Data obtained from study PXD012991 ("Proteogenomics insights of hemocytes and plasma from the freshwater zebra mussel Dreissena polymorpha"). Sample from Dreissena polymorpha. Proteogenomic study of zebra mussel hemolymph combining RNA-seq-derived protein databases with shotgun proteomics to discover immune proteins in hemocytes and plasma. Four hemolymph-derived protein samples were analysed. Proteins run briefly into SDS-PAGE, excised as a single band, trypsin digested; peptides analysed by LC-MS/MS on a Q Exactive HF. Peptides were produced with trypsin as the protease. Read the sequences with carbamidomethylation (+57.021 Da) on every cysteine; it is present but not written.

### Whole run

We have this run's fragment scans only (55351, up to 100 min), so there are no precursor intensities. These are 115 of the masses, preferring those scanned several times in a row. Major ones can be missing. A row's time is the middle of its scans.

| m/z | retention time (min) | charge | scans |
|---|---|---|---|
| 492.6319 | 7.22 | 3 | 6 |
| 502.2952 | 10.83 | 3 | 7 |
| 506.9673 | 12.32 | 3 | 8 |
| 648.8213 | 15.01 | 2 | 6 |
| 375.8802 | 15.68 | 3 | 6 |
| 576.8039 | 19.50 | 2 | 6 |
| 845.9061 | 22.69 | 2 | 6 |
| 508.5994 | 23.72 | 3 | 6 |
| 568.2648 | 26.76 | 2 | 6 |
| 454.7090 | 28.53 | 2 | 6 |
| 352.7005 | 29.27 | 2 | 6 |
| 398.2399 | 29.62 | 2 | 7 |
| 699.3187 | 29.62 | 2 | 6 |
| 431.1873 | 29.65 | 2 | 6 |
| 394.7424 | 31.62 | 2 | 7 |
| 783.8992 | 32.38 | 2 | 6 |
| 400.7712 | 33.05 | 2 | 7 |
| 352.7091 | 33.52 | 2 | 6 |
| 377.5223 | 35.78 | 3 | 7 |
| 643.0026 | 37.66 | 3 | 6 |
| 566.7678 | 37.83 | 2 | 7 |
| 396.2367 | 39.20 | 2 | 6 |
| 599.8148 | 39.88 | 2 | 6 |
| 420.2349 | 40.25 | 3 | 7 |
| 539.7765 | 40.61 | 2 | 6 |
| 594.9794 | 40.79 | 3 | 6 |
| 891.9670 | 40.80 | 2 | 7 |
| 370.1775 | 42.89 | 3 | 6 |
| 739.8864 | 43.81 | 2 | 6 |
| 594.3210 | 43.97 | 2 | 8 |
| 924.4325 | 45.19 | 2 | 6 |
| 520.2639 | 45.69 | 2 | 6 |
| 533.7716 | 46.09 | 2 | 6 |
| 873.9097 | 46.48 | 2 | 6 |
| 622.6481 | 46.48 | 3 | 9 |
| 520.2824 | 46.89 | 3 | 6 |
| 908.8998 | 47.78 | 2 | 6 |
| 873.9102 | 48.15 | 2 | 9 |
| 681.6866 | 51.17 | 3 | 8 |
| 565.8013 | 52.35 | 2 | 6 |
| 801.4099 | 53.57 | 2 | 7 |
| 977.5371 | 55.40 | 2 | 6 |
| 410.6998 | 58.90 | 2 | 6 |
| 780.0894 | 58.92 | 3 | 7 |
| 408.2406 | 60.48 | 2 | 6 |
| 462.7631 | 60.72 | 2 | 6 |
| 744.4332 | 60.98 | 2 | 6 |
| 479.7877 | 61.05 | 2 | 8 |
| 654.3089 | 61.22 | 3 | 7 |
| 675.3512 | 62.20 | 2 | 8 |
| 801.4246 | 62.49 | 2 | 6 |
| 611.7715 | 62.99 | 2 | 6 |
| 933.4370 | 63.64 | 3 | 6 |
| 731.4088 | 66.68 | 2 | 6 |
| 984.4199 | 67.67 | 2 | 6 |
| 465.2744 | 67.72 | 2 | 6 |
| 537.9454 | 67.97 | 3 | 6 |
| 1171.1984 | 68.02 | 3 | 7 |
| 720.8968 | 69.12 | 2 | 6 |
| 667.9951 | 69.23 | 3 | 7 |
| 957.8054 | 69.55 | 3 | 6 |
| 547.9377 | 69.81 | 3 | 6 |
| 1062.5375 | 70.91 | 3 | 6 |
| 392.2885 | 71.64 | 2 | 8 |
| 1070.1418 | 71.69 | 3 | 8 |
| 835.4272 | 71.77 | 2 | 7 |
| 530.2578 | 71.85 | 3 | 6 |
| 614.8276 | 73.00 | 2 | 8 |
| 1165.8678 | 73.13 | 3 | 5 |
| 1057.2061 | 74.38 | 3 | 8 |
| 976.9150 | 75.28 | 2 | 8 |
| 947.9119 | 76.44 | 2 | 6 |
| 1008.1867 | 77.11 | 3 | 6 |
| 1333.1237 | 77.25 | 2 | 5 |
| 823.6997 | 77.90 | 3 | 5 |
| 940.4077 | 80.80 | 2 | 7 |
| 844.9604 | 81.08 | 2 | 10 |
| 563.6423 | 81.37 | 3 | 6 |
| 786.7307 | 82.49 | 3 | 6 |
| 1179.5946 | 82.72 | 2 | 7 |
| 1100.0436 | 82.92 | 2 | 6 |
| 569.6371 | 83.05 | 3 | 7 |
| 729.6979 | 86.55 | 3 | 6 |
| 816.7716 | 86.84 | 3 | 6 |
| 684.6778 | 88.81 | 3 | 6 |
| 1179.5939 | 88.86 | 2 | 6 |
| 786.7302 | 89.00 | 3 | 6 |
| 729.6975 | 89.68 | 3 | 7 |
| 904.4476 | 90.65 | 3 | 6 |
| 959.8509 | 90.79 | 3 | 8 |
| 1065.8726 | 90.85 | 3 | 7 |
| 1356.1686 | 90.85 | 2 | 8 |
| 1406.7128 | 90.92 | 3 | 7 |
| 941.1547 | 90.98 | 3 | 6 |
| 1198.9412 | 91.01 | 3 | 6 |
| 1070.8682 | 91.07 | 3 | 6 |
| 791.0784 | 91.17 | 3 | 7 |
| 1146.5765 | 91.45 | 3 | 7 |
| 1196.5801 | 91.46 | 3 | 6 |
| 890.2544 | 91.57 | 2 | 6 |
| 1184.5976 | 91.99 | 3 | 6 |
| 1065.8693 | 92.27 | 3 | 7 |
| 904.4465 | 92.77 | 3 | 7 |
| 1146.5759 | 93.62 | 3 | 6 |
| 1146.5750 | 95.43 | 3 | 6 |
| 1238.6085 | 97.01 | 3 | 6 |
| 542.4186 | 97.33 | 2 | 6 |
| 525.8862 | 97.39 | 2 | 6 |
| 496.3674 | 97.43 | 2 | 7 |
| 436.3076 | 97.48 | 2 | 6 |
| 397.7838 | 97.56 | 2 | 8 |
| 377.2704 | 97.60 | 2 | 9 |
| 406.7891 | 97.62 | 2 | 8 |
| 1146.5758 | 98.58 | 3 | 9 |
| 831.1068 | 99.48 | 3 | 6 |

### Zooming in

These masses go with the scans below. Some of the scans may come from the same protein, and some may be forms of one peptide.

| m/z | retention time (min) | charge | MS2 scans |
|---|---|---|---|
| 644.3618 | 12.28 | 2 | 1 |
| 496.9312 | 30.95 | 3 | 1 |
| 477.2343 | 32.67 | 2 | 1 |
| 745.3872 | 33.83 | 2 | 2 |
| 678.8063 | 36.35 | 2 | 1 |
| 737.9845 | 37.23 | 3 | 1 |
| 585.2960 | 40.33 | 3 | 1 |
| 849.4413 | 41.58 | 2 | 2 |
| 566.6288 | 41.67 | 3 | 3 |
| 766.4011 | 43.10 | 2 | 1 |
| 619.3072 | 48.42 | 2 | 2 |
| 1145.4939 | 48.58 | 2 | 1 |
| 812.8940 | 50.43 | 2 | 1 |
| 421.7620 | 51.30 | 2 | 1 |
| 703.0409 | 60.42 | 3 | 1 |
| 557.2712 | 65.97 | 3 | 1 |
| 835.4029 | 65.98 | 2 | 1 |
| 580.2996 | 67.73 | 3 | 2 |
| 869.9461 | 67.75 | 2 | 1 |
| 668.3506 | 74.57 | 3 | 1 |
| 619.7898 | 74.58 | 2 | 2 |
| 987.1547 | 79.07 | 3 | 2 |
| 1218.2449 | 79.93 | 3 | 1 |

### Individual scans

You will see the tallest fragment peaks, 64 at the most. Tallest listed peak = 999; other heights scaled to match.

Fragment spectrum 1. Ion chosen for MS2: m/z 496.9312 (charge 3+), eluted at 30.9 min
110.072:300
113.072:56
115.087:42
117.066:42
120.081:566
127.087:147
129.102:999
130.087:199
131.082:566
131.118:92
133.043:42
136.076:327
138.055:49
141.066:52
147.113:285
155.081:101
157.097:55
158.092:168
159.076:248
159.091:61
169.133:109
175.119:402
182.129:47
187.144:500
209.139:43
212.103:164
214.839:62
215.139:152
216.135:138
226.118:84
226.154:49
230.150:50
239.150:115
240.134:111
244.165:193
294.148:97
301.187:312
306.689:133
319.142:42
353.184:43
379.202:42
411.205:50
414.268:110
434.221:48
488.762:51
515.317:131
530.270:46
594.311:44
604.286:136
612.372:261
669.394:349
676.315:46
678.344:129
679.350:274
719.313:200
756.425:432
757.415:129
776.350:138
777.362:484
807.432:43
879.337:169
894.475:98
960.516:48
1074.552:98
Peak assignments: 147.113 y1; 244.165 y2; 301.187 y3; 414.268 y4; 515.317 y5; 612.372 y6; 306.689 y6++; 669.394 y7; 756.425 y8; 960.516 y10; 1074.552 y11; 159.076 b2; 129.102 y1-H2O; 130.087 y1-NH3; 226.154 y2-H2O; 141.066 b2-H2O; 131.082 a2; 319.142 NGF internal; 120.081 imm(F)
Ranking:
#1 SAQKNGFSGPTLGPK [near certain, 99%]

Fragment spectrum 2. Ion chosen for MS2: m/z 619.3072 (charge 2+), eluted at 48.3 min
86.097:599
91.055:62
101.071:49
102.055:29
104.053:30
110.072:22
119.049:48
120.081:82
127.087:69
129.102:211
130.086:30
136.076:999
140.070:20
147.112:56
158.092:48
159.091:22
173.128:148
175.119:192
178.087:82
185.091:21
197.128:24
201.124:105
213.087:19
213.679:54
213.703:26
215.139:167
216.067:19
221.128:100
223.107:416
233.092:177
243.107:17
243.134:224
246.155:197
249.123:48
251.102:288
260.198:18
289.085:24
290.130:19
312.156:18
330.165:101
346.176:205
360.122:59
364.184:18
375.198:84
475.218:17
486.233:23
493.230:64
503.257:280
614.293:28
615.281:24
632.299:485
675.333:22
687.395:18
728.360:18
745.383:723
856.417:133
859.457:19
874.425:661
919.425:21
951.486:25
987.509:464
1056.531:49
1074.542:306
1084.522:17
Peak assignments: 175.119 y1; 246.155 y2; 375.198 y3; 503.257 y4; 632.299 y5; 745.383 y6; 874.425 y7; 987.509 y8; 1074.542 y9; 251.102 b2; 364.184 b3; 493.230 b4; 158.092 y1-NH3; 486.233 y4-NH3; 614.293 y5-H2O; 728.360 y6-NH3; 856.417 y7-H2O; 1056.531 y9-H2O; 233.092 b2-H2O; 346.176 b3-H2O; 475.218 b4-H2O; 223.107 a2; 173.128 SL-CO internal; 201.124 SL internal; 215.139 LE-CO internal; 243.134 LE internal; 312.156 SLE-H2O internal; 330.165 SLE internal; 86.097 imm(L/I); 101.071 imm(Q); 102.055 imm(E); 136.076 imm(Y)
Ranking:
#1 YSLELEQEAR [near certain, 99%]

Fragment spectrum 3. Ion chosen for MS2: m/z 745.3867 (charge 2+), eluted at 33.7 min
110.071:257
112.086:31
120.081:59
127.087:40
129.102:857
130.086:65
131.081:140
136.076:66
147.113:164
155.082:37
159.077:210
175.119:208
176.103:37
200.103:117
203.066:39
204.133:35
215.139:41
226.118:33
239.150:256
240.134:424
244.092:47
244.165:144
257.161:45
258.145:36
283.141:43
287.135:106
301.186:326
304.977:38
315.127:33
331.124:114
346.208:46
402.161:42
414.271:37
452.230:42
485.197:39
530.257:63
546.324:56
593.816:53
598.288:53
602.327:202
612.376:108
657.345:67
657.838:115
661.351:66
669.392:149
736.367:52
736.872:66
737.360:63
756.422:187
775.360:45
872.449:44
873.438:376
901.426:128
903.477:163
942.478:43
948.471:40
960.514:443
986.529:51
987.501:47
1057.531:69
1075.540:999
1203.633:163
Compared with scan 1, this peptide measures about 0.99 Da heavier. The peaks in common include scan 1's y1, y2, y3, y4, y6, y7, y8 and y10. Shifted by that mass: scan 1's y11 to 1075.540.
Peak assignments: 147.113 y1; 244.165 y2; 301.186 y3; 414.271 y4; 612.376 y6; 669.392 y7; 756.422 y8; 960.514 y10; 1075.540 y11; 1203.633 y12; 602.327 y12++; 159.077 b2; 287.135 b3; 530.257 b5; 129.102 y1-H2O; 130.086 y1-NH3; 1057.531 y11-H2O; 657.345 y13-H2O++; 657.838 y13-NH3++; 131.081 a2; 736.872 precursor-NH3++; 127.087 GP-CO internal; 155.082 GP internal; 200.103 AQ internal; 215.139 TL internal; 257.161 QK internal; 120.081 imm(F)
Ranking:
#1 SAQKN[Deamidated]GFSGPTLGPK [near certain, 99%]

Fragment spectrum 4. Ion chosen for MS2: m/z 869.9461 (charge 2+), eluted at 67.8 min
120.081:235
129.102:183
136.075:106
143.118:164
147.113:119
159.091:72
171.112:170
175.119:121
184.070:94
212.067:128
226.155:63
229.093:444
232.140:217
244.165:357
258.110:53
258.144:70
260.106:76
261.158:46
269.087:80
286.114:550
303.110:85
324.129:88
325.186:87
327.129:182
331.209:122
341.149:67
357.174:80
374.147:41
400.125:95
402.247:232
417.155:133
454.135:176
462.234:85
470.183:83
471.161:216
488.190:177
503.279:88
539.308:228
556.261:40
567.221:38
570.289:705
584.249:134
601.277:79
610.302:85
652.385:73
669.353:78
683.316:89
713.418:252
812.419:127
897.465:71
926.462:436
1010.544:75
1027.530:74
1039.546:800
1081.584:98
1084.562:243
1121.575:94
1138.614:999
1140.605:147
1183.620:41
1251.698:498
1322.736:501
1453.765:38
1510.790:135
Peak assignments: 175.119 y1; 232.140 y2; 331.209 y3; 402.247 y4; 539.308 y5; 652.385 y6; 812.419 y7; 926.462 y8; 1039.546 y9; 1138.614 y10; 1251.698 y11; 1322.736 y12; 1453.765 y13; 1510.790 y14; 229.093 b2; 286.114 b3; 417.155 b4; 488.190 b5; 601.277 b6; 212.067 b2-NH3; 269.087 b3-NH3; 400.125 b4-NH3; 470.183 b5-H2O; 471.161 b5-NH3; 584.249 b6-NH3; 683.316 b7-NH3; 143.118 AV-CO internal; 171.112 AV internal; 260.106 GMA internal; 303.110 NGM internal; 374.147 NGMA internal
Ranking:
#1 NNGMAIVLNCIHAVGR [near certain, 99%]

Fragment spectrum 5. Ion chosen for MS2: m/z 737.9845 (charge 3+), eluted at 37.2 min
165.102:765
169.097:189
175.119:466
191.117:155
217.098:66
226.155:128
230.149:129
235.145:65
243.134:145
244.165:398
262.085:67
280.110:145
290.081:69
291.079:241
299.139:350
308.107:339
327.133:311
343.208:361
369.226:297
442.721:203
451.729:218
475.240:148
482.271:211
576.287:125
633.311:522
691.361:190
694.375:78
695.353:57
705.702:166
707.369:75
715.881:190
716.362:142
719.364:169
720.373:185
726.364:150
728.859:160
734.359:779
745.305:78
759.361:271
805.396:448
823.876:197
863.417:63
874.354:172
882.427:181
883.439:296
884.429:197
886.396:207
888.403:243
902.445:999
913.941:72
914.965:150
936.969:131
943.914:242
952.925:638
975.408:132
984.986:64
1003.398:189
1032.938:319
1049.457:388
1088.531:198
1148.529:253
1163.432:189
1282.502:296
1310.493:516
Peak assignments: 175.119 y1; 475.240 y4; 576.287 y5; 633.311 y6; 734.359 y7; 805.396 y8; 902.445 y9; 451.729 y9++; 1088.531 y11; 759.361 y15++; 823.876 y16++; 888.403 y17++; 952.925 y18++; 1032.938 y19++; 308.107 b2; 1310.493 b11; 884.429 y9-H2O; 442.721 y9-H2O++; 943.914 y18-H2O++; 1163.432 b10-H2O; 280.110 a2; 1282.502 a11; 169.097 PA internal; 262.085 CE-CO internal; 290.081 CE internal
Ranking:
#1 FCEEESRGEGEPATGTGWGR [near certain, 99%]

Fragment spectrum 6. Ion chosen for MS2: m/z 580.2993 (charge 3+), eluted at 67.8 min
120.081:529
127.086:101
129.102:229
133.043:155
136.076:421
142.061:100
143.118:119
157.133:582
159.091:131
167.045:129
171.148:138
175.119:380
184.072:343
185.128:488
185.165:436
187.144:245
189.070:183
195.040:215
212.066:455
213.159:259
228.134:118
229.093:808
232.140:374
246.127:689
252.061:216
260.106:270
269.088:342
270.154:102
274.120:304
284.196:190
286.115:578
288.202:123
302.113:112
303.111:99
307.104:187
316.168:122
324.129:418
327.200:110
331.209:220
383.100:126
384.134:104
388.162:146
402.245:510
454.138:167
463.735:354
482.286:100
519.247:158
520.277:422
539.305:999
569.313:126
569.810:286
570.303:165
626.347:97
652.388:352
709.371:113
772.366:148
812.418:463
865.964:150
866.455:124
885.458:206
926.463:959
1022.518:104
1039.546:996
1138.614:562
Same neutral mass as scan 4, at another charge and at about the same time. Shared peaks include that scan's y3, y4, y5, y6, y7, y8, y9 and y10.
Peak assignments: 175.119 y1; 232.140 y2; 331.209 y3; 402.245 y4; 539.305 y5; 270.154 y5++; 652.388 y6; 812.418 y7; 926.463 y8; 463.735 y8++; 1039.546 y9; 520.277 y9++; 1138.614 y10; 569.810 y10++; 626.347 y11++; 229.093 b2; 286.115 b3; 1022.518 y9-NH3; 212.066 b2-NH3; 269.088 b3-NH3; 157.133 AI-CO internal; 185.128 AI internal; 185.165 IV-CO internal; 189.070 GM internal; 213.159 IV internal; 228.134 LN internal; 246.127 CI-CO internal; 260.106 GMA internal; 274.120 CI internal; 284.196 AIV internal; 303.111 NGM internal; 316.168 MAI internal; 327.200 VLN internal; 388.162 LNC internal; 133.043 imm(C(cam))
Ranking:
#1 NNGMAIVLNCIHAVGR [near certain, 99%]

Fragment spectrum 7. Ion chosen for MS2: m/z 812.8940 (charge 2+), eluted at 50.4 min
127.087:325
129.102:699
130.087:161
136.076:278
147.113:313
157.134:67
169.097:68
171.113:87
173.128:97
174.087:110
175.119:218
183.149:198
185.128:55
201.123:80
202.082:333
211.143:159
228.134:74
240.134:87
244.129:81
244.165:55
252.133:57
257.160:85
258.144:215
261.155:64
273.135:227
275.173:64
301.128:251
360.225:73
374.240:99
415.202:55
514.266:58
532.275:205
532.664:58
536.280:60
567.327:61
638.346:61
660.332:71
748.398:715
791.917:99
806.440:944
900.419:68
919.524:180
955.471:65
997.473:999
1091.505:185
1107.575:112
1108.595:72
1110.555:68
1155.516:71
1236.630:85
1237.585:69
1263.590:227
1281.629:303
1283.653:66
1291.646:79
Peak assignments: 147.113 y1; 275.173 y2; 374.240 y3; 638.346 y5; 806.440 y7; 919.524 y8; 1107.575 y10; 1236.630 y11; 202.082 b2; 129.102 y1-H2O; 130.087 y1-NH3; 257.160 y2-H2O; 258.144 y2-NH3; 174.087 a2; 532.275 PATYV internal; 660.332 PATYVQ internal; 136.076 imm(Y)
Ranking:
#1 NSGEEGMIPATYVQK selected as M+1 [near certain, 99%]

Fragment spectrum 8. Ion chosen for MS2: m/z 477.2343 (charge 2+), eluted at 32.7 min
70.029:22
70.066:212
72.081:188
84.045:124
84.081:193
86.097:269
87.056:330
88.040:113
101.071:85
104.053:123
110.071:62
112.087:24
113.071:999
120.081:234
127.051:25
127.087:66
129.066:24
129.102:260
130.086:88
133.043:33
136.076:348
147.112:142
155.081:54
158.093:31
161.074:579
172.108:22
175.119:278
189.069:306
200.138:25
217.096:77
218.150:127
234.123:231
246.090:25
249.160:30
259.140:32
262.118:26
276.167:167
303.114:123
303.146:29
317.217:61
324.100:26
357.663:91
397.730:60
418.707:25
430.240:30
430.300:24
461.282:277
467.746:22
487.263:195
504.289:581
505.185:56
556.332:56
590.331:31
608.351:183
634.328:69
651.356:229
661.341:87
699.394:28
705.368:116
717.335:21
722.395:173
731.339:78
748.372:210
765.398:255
Peak assignments: 175.119 y1; 276.167 y2; 504.289 y4; 651.356 y5; 765.398 y6; 189.069 b2; 303.114 b3; 158.093 y1-NH3; 259.140 y2-NH3; 430.240 y3-NH3; 487.263 y4-NH3; 634.328 y5-NH3; 748.372 y6-NH3; 161.074 a2; 87.056 imm(N); 104.053 imm(M); 112.087 imm(R-NH3); 120.081 imm(F)
Ranking:
#1 GMNFGK[Carbamyl]TR [very likely, 90%]

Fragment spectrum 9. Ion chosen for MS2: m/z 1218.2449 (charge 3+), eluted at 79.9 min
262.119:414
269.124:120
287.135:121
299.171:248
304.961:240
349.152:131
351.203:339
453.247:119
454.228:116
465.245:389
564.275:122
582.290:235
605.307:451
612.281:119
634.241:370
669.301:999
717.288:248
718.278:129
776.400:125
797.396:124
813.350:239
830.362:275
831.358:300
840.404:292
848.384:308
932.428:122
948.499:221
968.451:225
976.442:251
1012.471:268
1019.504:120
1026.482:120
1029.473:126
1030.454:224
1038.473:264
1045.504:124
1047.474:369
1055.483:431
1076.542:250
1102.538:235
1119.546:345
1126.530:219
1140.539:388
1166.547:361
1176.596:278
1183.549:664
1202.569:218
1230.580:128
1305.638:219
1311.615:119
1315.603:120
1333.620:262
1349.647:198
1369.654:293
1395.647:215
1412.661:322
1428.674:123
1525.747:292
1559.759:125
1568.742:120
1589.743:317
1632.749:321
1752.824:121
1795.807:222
Peak assignments: 351.203 y3; 465.245 y4; 612.281 y5; 669.301 y6; 840.404 y7; 968.451 y8; 1055.483 y9; 1126.530 y10; 1183.549 y11; 1311.615 y12; 1412.661 y13; 1632.749 y15; 1795.807 y16; 262.119 b2; 634.241 b5; 848.384 b7; 976.442 b8; 1047.474 b9; 1559.759 b14; 605.307 y6-CH4SO; 776.400 y7-CH4SO; 1038.473 y9-NH3; 1395.647 y13-NH3; 1568.742 y15-CH4SO; 1202.569 y22-NH3++; 717.288 b6-H2O; 830.362 b7-H2O; 831.358 b7-NH3; 1029.473 b9-H2O; 1030.454 b9-NH3; 1315.603 b12-H2O; 1428.674 b13-H2O; 349.152 a3; 269.124 GQT-H2O internal; 287.135 GQT internal; 299.171 GLQ internal
Ranking:
#1 NFDQETLQAGQTLIGLQYGYTQGASQK[Carbamyl]GM[Oxidation]NFGK [very likely, 90%]

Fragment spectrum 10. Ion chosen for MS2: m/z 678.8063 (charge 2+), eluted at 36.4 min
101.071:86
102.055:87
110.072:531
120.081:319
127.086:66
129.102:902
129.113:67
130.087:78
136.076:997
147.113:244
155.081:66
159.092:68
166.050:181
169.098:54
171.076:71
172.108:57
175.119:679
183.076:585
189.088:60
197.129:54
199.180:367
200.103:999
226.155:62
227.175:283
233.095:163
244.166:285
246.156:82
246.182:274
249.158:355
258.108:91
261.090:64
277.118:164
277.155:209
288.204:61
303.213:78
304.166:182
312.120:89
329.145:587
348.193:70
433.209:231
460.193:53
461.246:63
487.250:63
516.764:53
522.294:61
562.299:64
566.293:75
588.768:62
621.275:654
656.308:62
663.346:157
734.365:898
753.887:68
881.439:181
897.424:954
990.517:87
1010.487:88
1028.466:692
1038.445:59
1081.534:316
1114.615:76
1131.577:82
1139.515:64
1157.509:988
Peak assignments: 175.119 y1; 246.156 y2; 461.246 y4; 621.275 y5; 734.365 y6; 897.424 y7; 1028.466 y8; 1157.509 y9; 200.103 b2; 329.145 b3; 183.076 b2-NH3; 312.120 b3-NH3; 172.108 a2; 233.095 EM-CO internal; 249.158 YI-CO internal; 258.108 QE internal; 261.090 EM internal; 277.155 YI internal; 101.071 imm(Q); 102.055 imm(E); 129.113 imm(R); 136.076 imm(Y)
Ranking:
#1 AQEMYICNTAR [near certain, 99%]

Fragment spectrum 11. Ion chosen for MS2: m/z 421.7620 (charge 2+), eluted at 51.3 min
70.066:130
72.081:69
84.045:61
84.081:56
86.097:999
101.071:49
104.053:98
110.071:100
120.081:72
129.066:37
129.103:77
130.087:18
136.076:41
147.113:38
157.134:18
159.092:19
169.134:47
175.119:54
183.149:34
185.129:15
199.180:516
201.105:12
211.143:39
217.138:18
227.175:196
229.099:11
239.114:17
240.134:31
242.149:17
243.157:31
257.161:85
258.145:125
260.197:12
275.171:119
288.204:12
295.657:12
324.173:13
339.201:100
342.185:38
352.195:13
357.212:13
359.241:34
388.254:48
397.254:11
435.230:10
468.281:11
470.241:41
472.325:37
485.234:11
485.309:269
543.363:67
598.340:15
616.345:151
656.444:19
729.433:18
Peak assignments: 147.113 y1; 275.171 y2; 388.254 y3; 485.309 y4; 243.157 y4++; 616.345 y5; 729.433 y6; 227.175 b2; 129.103 y1-H2O; 130.087 y1-NH3; 257.161 y2-H2O; 258.145 y2-NH3; 468.281 y4-NH3; 199.180 a2; 183.149 PL-CO internal; 201.105 MP-CO internal; 211.143 PL internal; 229.099 MP internal; 242.149 LQ internal; 339.201 PLQ internal; 342.185 LMP internal; 470.241 MPLQ internal; 70.066 imm(P); 84.045 imm(Q-NH3); 84.081 imm(K-NH3); 86.097 imm(L/I); 101.071 imm(Q); 104.053 imm(M)
Ranking:
#1 LLMPLQK [near certain, 99%]

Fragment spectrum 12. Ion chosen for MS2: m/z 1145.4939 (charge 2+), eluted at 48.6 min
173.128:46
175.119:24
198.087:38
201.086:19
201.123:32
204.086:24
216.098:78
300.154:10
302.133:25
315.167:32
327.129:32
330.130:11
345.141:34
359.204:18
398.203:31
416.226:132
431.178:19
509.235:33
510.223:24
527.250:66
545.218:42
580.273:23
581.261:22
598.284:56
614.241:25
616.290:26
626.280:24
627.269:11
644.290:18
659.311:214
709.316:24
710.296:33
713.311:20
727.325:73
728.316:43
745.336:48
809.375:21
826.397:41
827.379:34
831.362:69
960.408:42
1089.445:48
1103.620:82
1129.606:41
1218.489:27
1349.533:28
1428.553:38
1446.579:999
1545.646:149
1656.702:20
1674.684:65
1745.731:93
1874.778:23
Peak assignments: 175.119 y1; 359.204 y3; 416.226 y4; 659.311 y7; 831.362 y9; 960.408 y10; 1089.445 y11; 1218.489 y12; 1349.533 y13; 1446.579 y14; 1545.646 y15; 1674.684 y16; 201.123 b2; 315.167 b3; 616.290 b6; 745.336 b7; 1745.731 b17; 1874.778 b18; 1428.553 y14-H2O; 398.203 b4-H2O; 527.250 b5-H2O; 598.284 b6-H2O; 727.325 b7-H2O; 728.316 b7-NH3; 826.397 b8-H2O; 827.379 b8-NH3; 173.128 a2; 198.087 NT-H2O internal; 201.086 EA internal; 216.098 NT internal; 300.154 AEV internal; 302.133 TEA internal; 327.129 NTE-H2O internal; 330.130 EAE internal; 345.141 NTE internal; 431.178 TEAE internal
Ranking:
#1 SINTEAEVPMEEEGDGGEGPSR [near certain, 99%]

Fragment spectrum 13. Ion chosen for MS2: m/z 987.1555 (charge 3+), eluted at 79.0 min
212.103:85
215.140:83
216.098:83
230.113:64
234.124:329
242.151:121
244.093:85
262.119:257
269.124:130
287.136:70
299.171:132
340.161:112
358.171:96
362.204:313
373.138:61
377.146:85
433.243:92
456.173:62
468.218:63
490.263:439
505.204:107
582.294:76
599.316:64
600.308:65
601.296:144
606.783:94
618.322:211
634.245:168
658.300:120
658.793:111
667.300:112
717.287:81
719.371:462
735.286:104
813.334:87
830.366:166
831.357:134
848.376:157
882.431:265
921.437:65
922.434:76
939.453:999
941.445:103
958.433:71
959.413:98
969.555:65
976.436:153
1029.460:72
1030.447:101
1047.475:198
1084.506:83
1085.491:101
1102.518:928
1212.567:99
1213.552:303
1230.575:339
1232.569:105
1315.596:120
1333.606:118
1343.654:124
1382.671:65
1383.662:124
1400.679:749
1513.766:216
Against scan 9, this peptide measures about 693.27 Da lighter. Recurring here: that scan's b2, b5, b7, b8 and b9. Moved by the same mass: scan 9's y16 to 1102.518 (y10 here).
Peak assignments: 362.204 y3; 433.243 y4; 490.263 y5; 618.322 y6; 719.371 y7; 882.431 y8; 939.453 y9; 1102.518 y10; 1230.575 y11; 1343.654 y12; 1400.679 y13; 1513.766 y14; 262.119 b2; 377.146 b3; 505.204 b4; 634.245 b5; 735.286 b6; 848.376 b7; 976.436 b8; 1047.475 b9; 1232.569 b11; 1333.606 b12; 600.308 y6-H2O; 601.296 y6-NH3; 921.437 y9-H2O; 922.434 y9-NH3; 1084.506 y10-H2O; 1085.491 y10-NH3; 1212.567 y11-H2O; 1213.552 y11-NH3; 606.783 y11-H2O++; 1382.671 y13-H2O; 1383.662 y13-NH3; 717.287 b6-H2O; 830.366 b7-H2O; 831.357 b7-NH3; 958.433 b8-H2O; 959.413 b8-NH3; 1029.460 b9-H2O; 1030.447 b9-NH3; 1315.596 b12-H2O; 234.124 a2; 212.103 QT-H2O internal; 215.140 TL internal; 216.098 SQ internal; 230.113 QT internal; 242.151 LQ internal; 244.093 DQ internal; 269.124 GQT-H2O internal; 287.136 GQT internal; 299.171 GLQ internal; 358.171 AGQT internal; 373.138 DQE internal
Ranking:
#1 NFDQETLQAGQTLIGLQYGYTQGASQK [near certain, 99%]

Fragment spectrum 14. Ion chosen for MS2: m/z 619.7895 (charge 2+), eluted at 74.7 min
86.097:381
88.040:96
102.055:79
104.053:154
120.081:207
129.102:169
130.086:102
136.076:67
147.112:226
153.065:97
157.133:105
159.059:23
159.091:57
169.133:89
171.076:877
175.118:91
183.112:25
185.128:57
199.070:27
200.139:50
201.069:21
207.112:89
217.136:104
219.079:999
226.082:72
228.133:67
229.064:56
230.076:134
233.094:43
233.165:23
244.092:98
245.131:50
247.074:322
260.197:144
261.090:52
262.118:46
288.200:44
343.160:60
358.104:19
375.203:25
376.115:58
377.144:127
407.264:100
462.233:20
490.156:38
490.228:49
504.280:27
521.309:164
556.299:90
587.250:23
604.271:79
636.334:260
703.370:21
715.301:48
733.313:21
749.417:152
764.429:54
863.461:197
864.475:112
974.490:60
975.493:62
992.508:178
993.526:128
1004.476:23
Peak assignments: 147.112 y1; 260.197 y2; 407.264 y3; 521.309 y4; 636.334 y5; 749.417 y6; 863.461 y7; 992.508 y8; 247.074 b2; 376.115 b3; 490.156 b4; 129.102 y1-H2O; 130.086 y1-NH3; 504.280 y4-NH3; 974.490 y8-H2O; 229.064 b2-H2O; 358.104 b3-H2O; 88.040 a1; 219.079 a2; 200.139 NI-CO internal; 226.082 EN-H2O internal; 228.133 NI internal; 230.076 DN internal; 233.094 ME-CO internal; 244.092 EN internal; 261.090 ME internal; 262.118 NF internal; 343.160 NID internal; 375.203 NFL internal; 377.144 DNF internal; 490.228 IDNF internal; 86.097 imm(L/I); 102.055 imm(E); 104.053 imm(M); 120.081 imm(F); 975.493 y8-H2O M+1
Ranking:
#1 DMENIDNFLK [near certain, 99%]

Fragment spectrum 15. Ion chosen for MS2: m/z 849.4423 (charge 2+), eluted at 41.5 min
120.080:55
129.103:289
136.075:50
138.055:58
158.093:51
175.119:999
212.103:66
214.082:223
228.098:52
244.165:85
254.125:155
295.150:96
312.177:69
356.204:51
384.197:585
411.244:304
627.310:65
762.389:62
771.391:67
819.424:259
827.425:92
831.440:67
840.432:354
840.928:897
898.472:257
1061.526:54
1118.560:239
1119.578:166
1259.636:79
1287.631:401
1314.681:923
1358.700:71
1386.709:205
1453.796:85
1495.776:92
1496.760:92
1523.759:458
Peak assignments: 175.119 y1; 312.177 y2; 411.244 y3; 898.472 y8; 1061.526 y9; 1118.560 y10; 1314.681 y12; 228.098 b2; 384.197 b3; 1287.631 b12; 1386.709 b13; 1523.759 b14; 762.389 b14++; 158.093 y1-NH3; 295.150 y2-NH3; 356.204 a3; 1259.636 a12; 1358.700 a13; 840.432 precursor-H2O++; 840.928 precursor-NH3++; 136.075 imm(Y)
Ranking:
#1 [Acetyl]-ANRPVGYGLTSEVHR [near certain, 99%]

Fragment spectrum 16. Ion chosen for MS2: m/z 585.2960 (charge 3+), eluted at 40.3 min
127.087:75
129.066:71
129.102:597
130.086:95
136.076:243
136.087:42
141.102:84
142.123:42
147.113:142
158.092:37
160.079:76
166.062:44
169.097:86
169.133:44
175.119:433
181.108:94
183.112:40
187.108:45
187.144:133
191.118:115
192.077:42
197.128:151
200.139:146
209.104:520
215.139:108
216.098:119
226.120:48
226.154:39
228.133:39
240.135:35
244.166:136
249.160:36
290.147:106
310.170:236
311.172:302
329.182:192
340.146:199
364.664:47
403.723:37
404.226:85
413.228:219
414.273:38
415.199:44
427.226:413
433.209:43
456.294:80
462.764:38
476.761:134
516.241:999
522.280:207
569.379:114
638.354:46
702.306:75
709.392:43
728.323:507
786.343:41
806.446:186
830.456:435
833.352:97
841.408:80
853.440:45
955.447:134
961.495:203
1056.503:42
Peak assignments: 147.113 y1; 638.354 y5; 709.392 y6; 806.446 y7; 403.723 y7++; 516.241 b5; 702.306 b7; 833.352 b8; 129.102 y1-H2O; 130.086 y1-NH3; 311.172 y5-NH3++; 226.120 b2-NH3; 433.209 PATY internal; 136.076 imm(Y); 404.226 y7++ M+1
Ranking:
#1 KNSGEEGMIPATYVQK selected as M+2 [very likely, 90%]

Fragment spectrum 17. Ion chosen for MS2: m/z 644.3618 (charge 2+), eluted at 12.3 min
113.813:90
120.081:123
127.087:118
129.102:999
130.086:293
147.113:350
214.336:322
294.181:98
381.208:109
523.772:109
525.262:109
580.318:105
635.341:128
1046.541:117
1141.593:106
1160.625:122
Peak assignments: 147.113 y1; 294.181 y2; 381.208 y3; 525.262 y5; 1046.541 y9; 523.772 y9++; 580.318 y10++; 1141.593 b10; 129.102 y1-H2O; 130.086 y1-NH3; 120.081 imm(F)
Ranking:
#1 KIHRVESGSFK [near certain, 98%]

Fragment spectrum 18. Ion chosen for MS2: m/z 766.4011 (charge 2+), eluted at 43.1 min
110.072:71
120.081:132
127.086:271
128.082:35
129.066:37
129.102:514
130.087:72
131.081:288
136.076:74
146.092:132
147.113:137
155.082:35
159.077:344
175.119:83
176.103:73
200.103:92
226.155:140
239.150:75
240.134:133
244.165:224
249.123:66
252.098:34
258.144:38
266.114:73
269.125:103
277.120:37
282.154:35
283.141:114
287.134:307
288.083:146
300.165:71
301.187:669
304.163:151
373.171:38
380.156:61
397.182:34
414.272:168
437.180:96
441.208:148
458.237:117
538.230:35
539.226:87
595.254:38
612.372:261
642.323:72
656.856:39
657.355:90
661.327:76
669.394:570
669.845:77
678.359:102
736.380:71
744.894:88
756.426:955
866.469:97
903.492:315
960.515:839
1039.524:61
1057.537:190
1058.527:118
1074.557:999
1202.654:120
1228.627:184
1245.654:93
Against scan 1, this peptide measures about 43.02 Da heavier. The peaks in common include that scan's y2, y3, y4, y6, y7, y8, y10 and y11.
Peak assignments: 147.113 y1; 244.165 y2; 301.187 y3; 414.272 y4; 612.372 y6; 669.394 y7; 756.426 y8; 903.492 y9; 960.515 y10; 1074.557 y11; 1245.654 y12; 159.077 b2; 287.134 b3; 458.237 b4; 129.102 y1-H2O; 130.087 y1-NH3; 226.155 y2-H2O; 1057.537 y11-NH3; 1228.627 y12-NH3; 678.359 y13-H2O++; 269.125 b3-H2O; 441.208 b4-NH3; 131.081 a2; 127.086 GP-CO internal; 155.082 GP internal; 200.103 AQ internal; 300.165 QK[Carbamyl] internal; 120.081 imm(F)
Ranking:
#1 SAQK[Carbamyl]NGFSGPTLGPK [very likely, 90%]

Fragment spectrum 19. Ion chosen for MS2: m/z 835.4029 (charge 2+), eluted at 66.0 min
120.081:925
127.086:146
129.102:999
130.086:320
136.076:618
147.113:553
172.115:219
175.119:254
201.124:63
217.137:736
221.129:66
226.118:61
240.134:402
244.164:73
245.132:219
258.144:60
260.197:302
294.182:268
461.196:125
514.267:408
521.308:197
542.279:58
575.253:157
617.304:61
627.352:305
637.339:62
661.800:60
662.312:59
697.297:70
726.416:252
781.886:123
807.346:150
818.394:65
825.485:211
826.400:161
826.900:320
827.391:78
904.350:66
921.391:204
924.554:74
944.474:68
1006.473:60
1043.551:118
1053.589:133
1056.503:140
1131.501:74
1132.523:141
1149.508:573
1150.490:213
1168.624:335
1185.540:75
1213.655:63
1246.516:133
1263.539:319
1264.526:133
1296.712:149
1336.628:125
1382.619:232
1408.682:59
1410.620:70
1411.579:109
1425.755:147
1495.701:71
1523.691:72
Relative to scan 14, the neutral mass is about 431.23 Da heavier. Shared peaks include scan 14's y1, y2 and y4. Moved by the same mass: that scan's b3 to 807.346 (b6 here), b4 to 921.391 (b7 here).
Peak assignments: 147.113 y1; 260.197 y2; 521.308 y4; 807.346 b6; 921.391 b7; 461.196 b7++; 1149.508 b9; 575.253 b9++; 1263.539 b10; 1410.620 b11; 1523.691 b12; 129.102 y1-H2O; 130.086 y1-NH3; 904.350 b7-NH3; 1131.501 b9-H2O; 1246.516 b10-NH3; 697.297 b11-NH3++; 1382.619 a11; 1495.701 a12; 826.400 precursor-H2O++; 826.900 precursor-NH3++; 120.081 imm(F)
Ranking:
#1 QFRDMENIDNFLK [near certain, 99%]
Likely co-fragmented peptide: MIEKDEVVVIGYFK, 2+, precursor 835.45. Ions: 245.132 b2; 294.182 y2; 514.267 y4; 627.352 y5; 726.416 y6; 825.485 y7; 924.554 y8; 944.474 b8; 1168.624 y10; 1213.655 b11; 1296.712 y11; 1425.755 y12

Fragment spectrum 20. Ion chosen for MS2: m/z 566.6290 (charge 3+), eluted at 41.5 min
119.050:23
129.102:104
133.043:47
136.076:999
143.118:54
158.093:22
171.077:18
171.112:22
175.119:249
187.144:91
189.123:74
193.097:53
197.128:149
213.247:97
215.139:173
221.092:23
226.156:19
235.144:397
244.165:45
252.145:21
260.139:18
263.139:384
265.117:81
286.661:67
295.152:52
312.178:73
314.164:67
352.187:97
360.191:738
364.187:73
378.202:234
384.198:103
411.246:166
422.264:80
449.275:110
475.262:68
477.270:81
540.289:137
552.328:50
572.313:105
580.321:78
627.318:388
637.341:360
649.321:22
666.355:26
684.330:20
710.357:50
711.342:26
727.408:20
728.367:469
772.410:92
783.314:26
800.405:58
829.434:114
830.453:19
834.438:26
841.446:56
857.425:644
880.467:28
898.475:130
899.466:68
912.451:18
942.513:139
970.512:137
The same neutral mass as scan 15, in a different charge state and at about the same time. Shared peaks include that scan's b3, y1, y2, y3 and y8.
Peak assignments: 175.119 y1; 312.178 y2; 411.246 y3; 540.289 y4; 627.318 y5; 314.164 y5++; 728.367 y6; 841.446 y7; 898.475 y8; 384.198 b3; 580.321 b5; 637.341 b6; 800.405 b7; 857.425 b8; 970.512 b9; 158.093 y1-NH3; 295.152 y2-NH3; 710.357 y6-H2O; 711.342 y6-NH3; 880.467 y8-H2O; 552.328 a5; 772.410 a7; 829.434 a8; 942.513 a9; 143.118 GL-CO internal; 171.112 GL internal; 187.144 LT-CO internal; 193.097 GY-CO internal; 197.128 PV internal; 215.139 LT internal; 221.092 GY internal; 136.076 imm(Y)
Ranking:
#1 [Acetyl]-ANRPVGYGLTSEVHR [near certain, 99%]

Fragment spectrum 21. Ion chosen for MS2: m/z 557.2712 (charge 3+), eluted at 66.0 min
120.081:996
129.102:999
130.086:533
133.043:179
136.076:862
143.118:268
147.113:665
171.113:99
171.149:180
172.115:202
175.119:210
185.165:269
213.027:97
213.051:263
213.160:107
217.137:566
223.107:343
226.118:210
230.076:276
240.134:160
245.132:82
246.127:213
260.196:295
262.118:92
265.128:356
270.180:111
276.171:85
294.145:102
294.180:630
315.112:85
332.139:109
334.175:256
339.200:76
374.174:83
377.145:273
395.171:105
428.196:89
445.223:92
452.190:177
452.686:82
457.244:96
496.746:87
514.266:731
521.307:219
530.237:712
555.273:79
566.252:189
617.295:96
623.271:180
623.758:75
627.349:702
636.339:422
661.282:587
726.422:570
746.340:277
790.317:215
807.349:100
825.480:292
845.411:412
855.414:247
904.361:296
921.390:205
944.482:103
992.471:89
Same neutral mass as scan 19, in a different charge state and at about the same time. Shared peaks include scan 19's b6, b7, y1, y2 and y4.
Peak assignments: 147.113 y1; 260.196 y2; 521.307 y4; 636.339 y5; 496.746 y8++; 807.349 b6; 921.390 b7; 129.102 y1-H2O; 130.086 y1-NH3; 530.237 b4-NH3; 265.128 b4-H2O++; 661.282 b5-NH3; 790.317 b6-NH3; 395.171 b6-H2O++; 904.361 b7-NH3; 452.190 b7-H2O++; 452.686 b7-NH3++; 566.252 b9-H2O++; 623.271 b10-H2O++; 623.758 b10-NH3++; 377.145 DNF internal; 120.081 imm(F)
Ranking:
#1 QFRDMENIDNFLK [near certain, 99%]
Likely co-fragmented peptide: MIEKDEVVVIGYFK, 3+, precursor 557.30. Ions: 245.132 b2; 294.180 y2; 374.174 b3; 457.244 y3; 514.266 y4; 617.295 b5; 627.349 y5; 726.422 y6; 746.340 b6; 845.411 b7; 944.482 b8

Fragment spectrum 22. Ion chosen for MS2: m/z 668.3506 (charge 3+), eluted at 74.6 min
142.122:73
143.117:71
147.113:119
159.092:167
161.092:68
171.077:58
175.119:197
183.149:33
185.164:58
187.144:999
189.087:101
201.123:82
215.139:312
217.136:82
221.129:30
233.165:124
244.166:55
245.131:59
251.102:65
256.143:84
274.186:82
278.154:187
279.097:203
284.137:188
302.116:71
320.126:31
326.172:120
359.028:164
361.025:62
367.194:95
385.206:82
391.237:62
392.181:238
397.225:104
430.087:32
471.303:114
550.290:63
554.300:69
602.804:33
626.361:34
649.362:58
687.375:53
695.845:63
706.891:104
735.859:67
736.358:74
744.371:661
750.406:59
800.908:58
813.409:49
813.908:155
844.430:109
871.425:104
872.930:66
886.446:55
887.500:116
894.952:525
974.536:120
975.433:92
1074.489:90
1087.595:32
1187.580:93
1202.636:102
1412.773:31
Peak assignments: 147.113 y1; 244.166 y2; 471.303 y4; 687.375 y6; 887.500 y8; 1202.636 y11; 1412.773 y13; 706.891 y13++; 750.406 y14++; 189.087 b2; 320.126 b3; 649.362 y12-H2O++; 171.077 b2-H2O; 302.116 b3-H2O; 161.092 a2
Ranking:
#1 TSMLASPLDLSSLTDARPK [very likely, 90%]

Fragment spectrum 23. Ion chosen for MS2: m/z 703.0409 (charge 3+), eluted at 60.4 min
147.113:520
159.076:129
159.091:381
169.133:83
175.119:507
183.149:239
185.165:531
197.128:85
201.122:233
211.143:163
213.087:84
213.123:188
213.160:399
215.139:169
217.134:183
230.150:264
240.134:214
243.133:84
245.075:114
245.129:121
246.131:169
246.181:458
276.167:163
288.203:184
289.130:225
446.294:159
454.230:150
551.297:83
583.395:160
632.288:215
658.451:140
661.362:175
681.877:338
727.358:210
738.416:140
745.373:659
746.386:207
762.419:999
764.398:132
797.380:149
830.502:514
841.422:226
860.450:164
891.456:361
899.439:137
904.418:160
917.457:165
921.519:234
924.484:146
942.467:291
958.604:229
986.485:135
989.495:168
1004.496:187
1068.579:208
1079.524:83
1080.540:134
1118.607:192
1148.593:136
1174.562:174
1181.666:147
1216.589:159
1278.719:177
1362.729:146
Peak assignments: 147.113 y1; 246.181 y2; 446.294 y4; 658.451 y6; 830.502 y8; 958.604 y9; 1118.607 y10; 1362.729 y12; 681.877 y12++; 738.416 y13++; 860.450 y15++; 159.076 b2; 632.288 b6; 745.373 b7; 989.495 b9; 215.139 y4-NH3++; 551.297 y10-NH3++; 727.358 b7-H2O
Ranking:
#1 GTTKEDLPFCKGDVLSIVK [near certain, 99%]

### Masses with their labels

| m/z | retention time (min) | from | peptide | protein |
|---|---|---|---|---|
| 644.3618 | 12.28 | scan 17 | KIHRVESGSFK | Transgelin (A0A9D4H5V8) |
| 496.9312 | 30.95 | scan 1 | SAQKNGFSGPTLGPK | Transgelin (A0A9D4H5V8) |
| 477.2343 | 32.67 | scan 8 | GMNFGK[Carbamyl]TR | Transgelin (A0A9D4H5V8) |
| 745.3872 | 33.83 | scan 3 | SAQKN[Deamidated]GFSGPTLGPK | Transgelin (A0A9D4H5V8) |
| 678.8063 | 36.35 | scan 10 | AQEMYICNTAR | TROVE domain-containing protein (A0A9D4LG75) |
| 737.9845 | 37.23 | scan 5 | FCEEESRGEGEPATGTGWGR | TROVE domain-containing protein (A0A9D4LG75) |
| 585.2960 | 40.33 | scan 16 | KNSGEEGMIPATYVQK selected as M+2 | Tyrosine-protein kinase (A0A9D4QTG2) |
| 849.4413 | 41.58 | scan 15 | [Acetyl]-ANRPVGYGLTSEVHR | Transgelin (A0A9D4H5V8) |
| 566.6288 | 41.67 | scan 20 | [Acetyl]-ANRPVGYGLTSEVHR | Transgelin (A0A9D4H5V8) |
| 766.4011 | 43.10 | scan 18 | SAQK[Carbamyl]NGFSGPTLGPK | Transgelin (A0A9D4H5V8) |
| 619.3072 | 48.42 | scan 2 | YSLELEQEAR | Transgelin (A0A9D4H5V8) |
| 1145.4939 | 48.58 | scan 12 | SINTEAEVPMEEEGDGGEGPSR | TROVE domain-containing protein (A0A9D4LG75) |
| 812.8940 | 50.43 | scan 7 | NSGEEGMIPATYVQK selected as M+1 | Tyrosine-protein kinase (A0A9D4QTG2) |
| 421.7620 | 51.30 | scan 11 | LLMPLQK | Tyrosine-protein kinase (A0A9D4QTG2) |
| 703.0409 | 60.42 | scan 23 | GTTKEDLPFCKGDVLSIVK | Tyrosine-protein kinase (A0A9D4QTG2) |
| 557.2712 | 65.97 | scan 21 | QFRDMENIDNFLK | Transgelin (A0A9D4H5V8) |
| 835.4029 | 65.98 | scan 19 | QFRDMENIDNFLK | Transgelin (A0A9D4H5V8) |
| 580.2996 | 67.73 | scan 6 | NNGMAIVLNCIHAVGR | Transgelin (A0A9D4H5V8) |
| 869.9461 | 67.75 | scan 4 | NNGMAIVLNCIHAVGR | Transgelin (A0A9D4H5V8) |
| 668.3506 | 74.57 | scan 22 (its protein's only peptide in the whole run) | TSMLASPLDLSSLTDARPK | CUE domain-containing protein (A0A9D4N8V1) (rests on one peptide) |
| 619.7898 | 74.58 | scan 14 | DMENIDNFLK | Transgelin (A0A9D4H5V8) |
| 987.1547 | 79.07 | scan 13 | NFDQETLQAGQTLIGLQYGYTQGASQK | Transgelin (A0A9D4H5V8) |
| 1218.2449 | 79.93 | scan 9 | NFDQETLQAGQTLIGLQYGYTQGASQK[Carbamyl]GM[Oxidation]NFGK | Transgelin (A0A9D4H5V8) |

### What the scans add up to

- Scans 1, 2, 3, 4, 6, 8, 9, 13, 14, 15, 17, 18, 19, 20 and 21: 10 peptides of Transgelin (DPMN_103316, A0A9D4H5V8). These scans cover residues 2-16, 22-31, 81-104, 126-156 and 164-198 of its 202 residues.
- Scans 5, 10 and 12: 3 peptides of TROVE domain-containing protein (DPMN_100593, A0A9D4LG75). These scans cover residues 139-158, 223-233 and 334-355 of its 586 residues.
- Scans 7, 11, 16 and 23: 4 peptides of Tyrosine-protein kinase (DPMN_115108, A0A9D4QTG2). These scans cover residues 21-39, 51-66 and 163-169 of its 448 residues.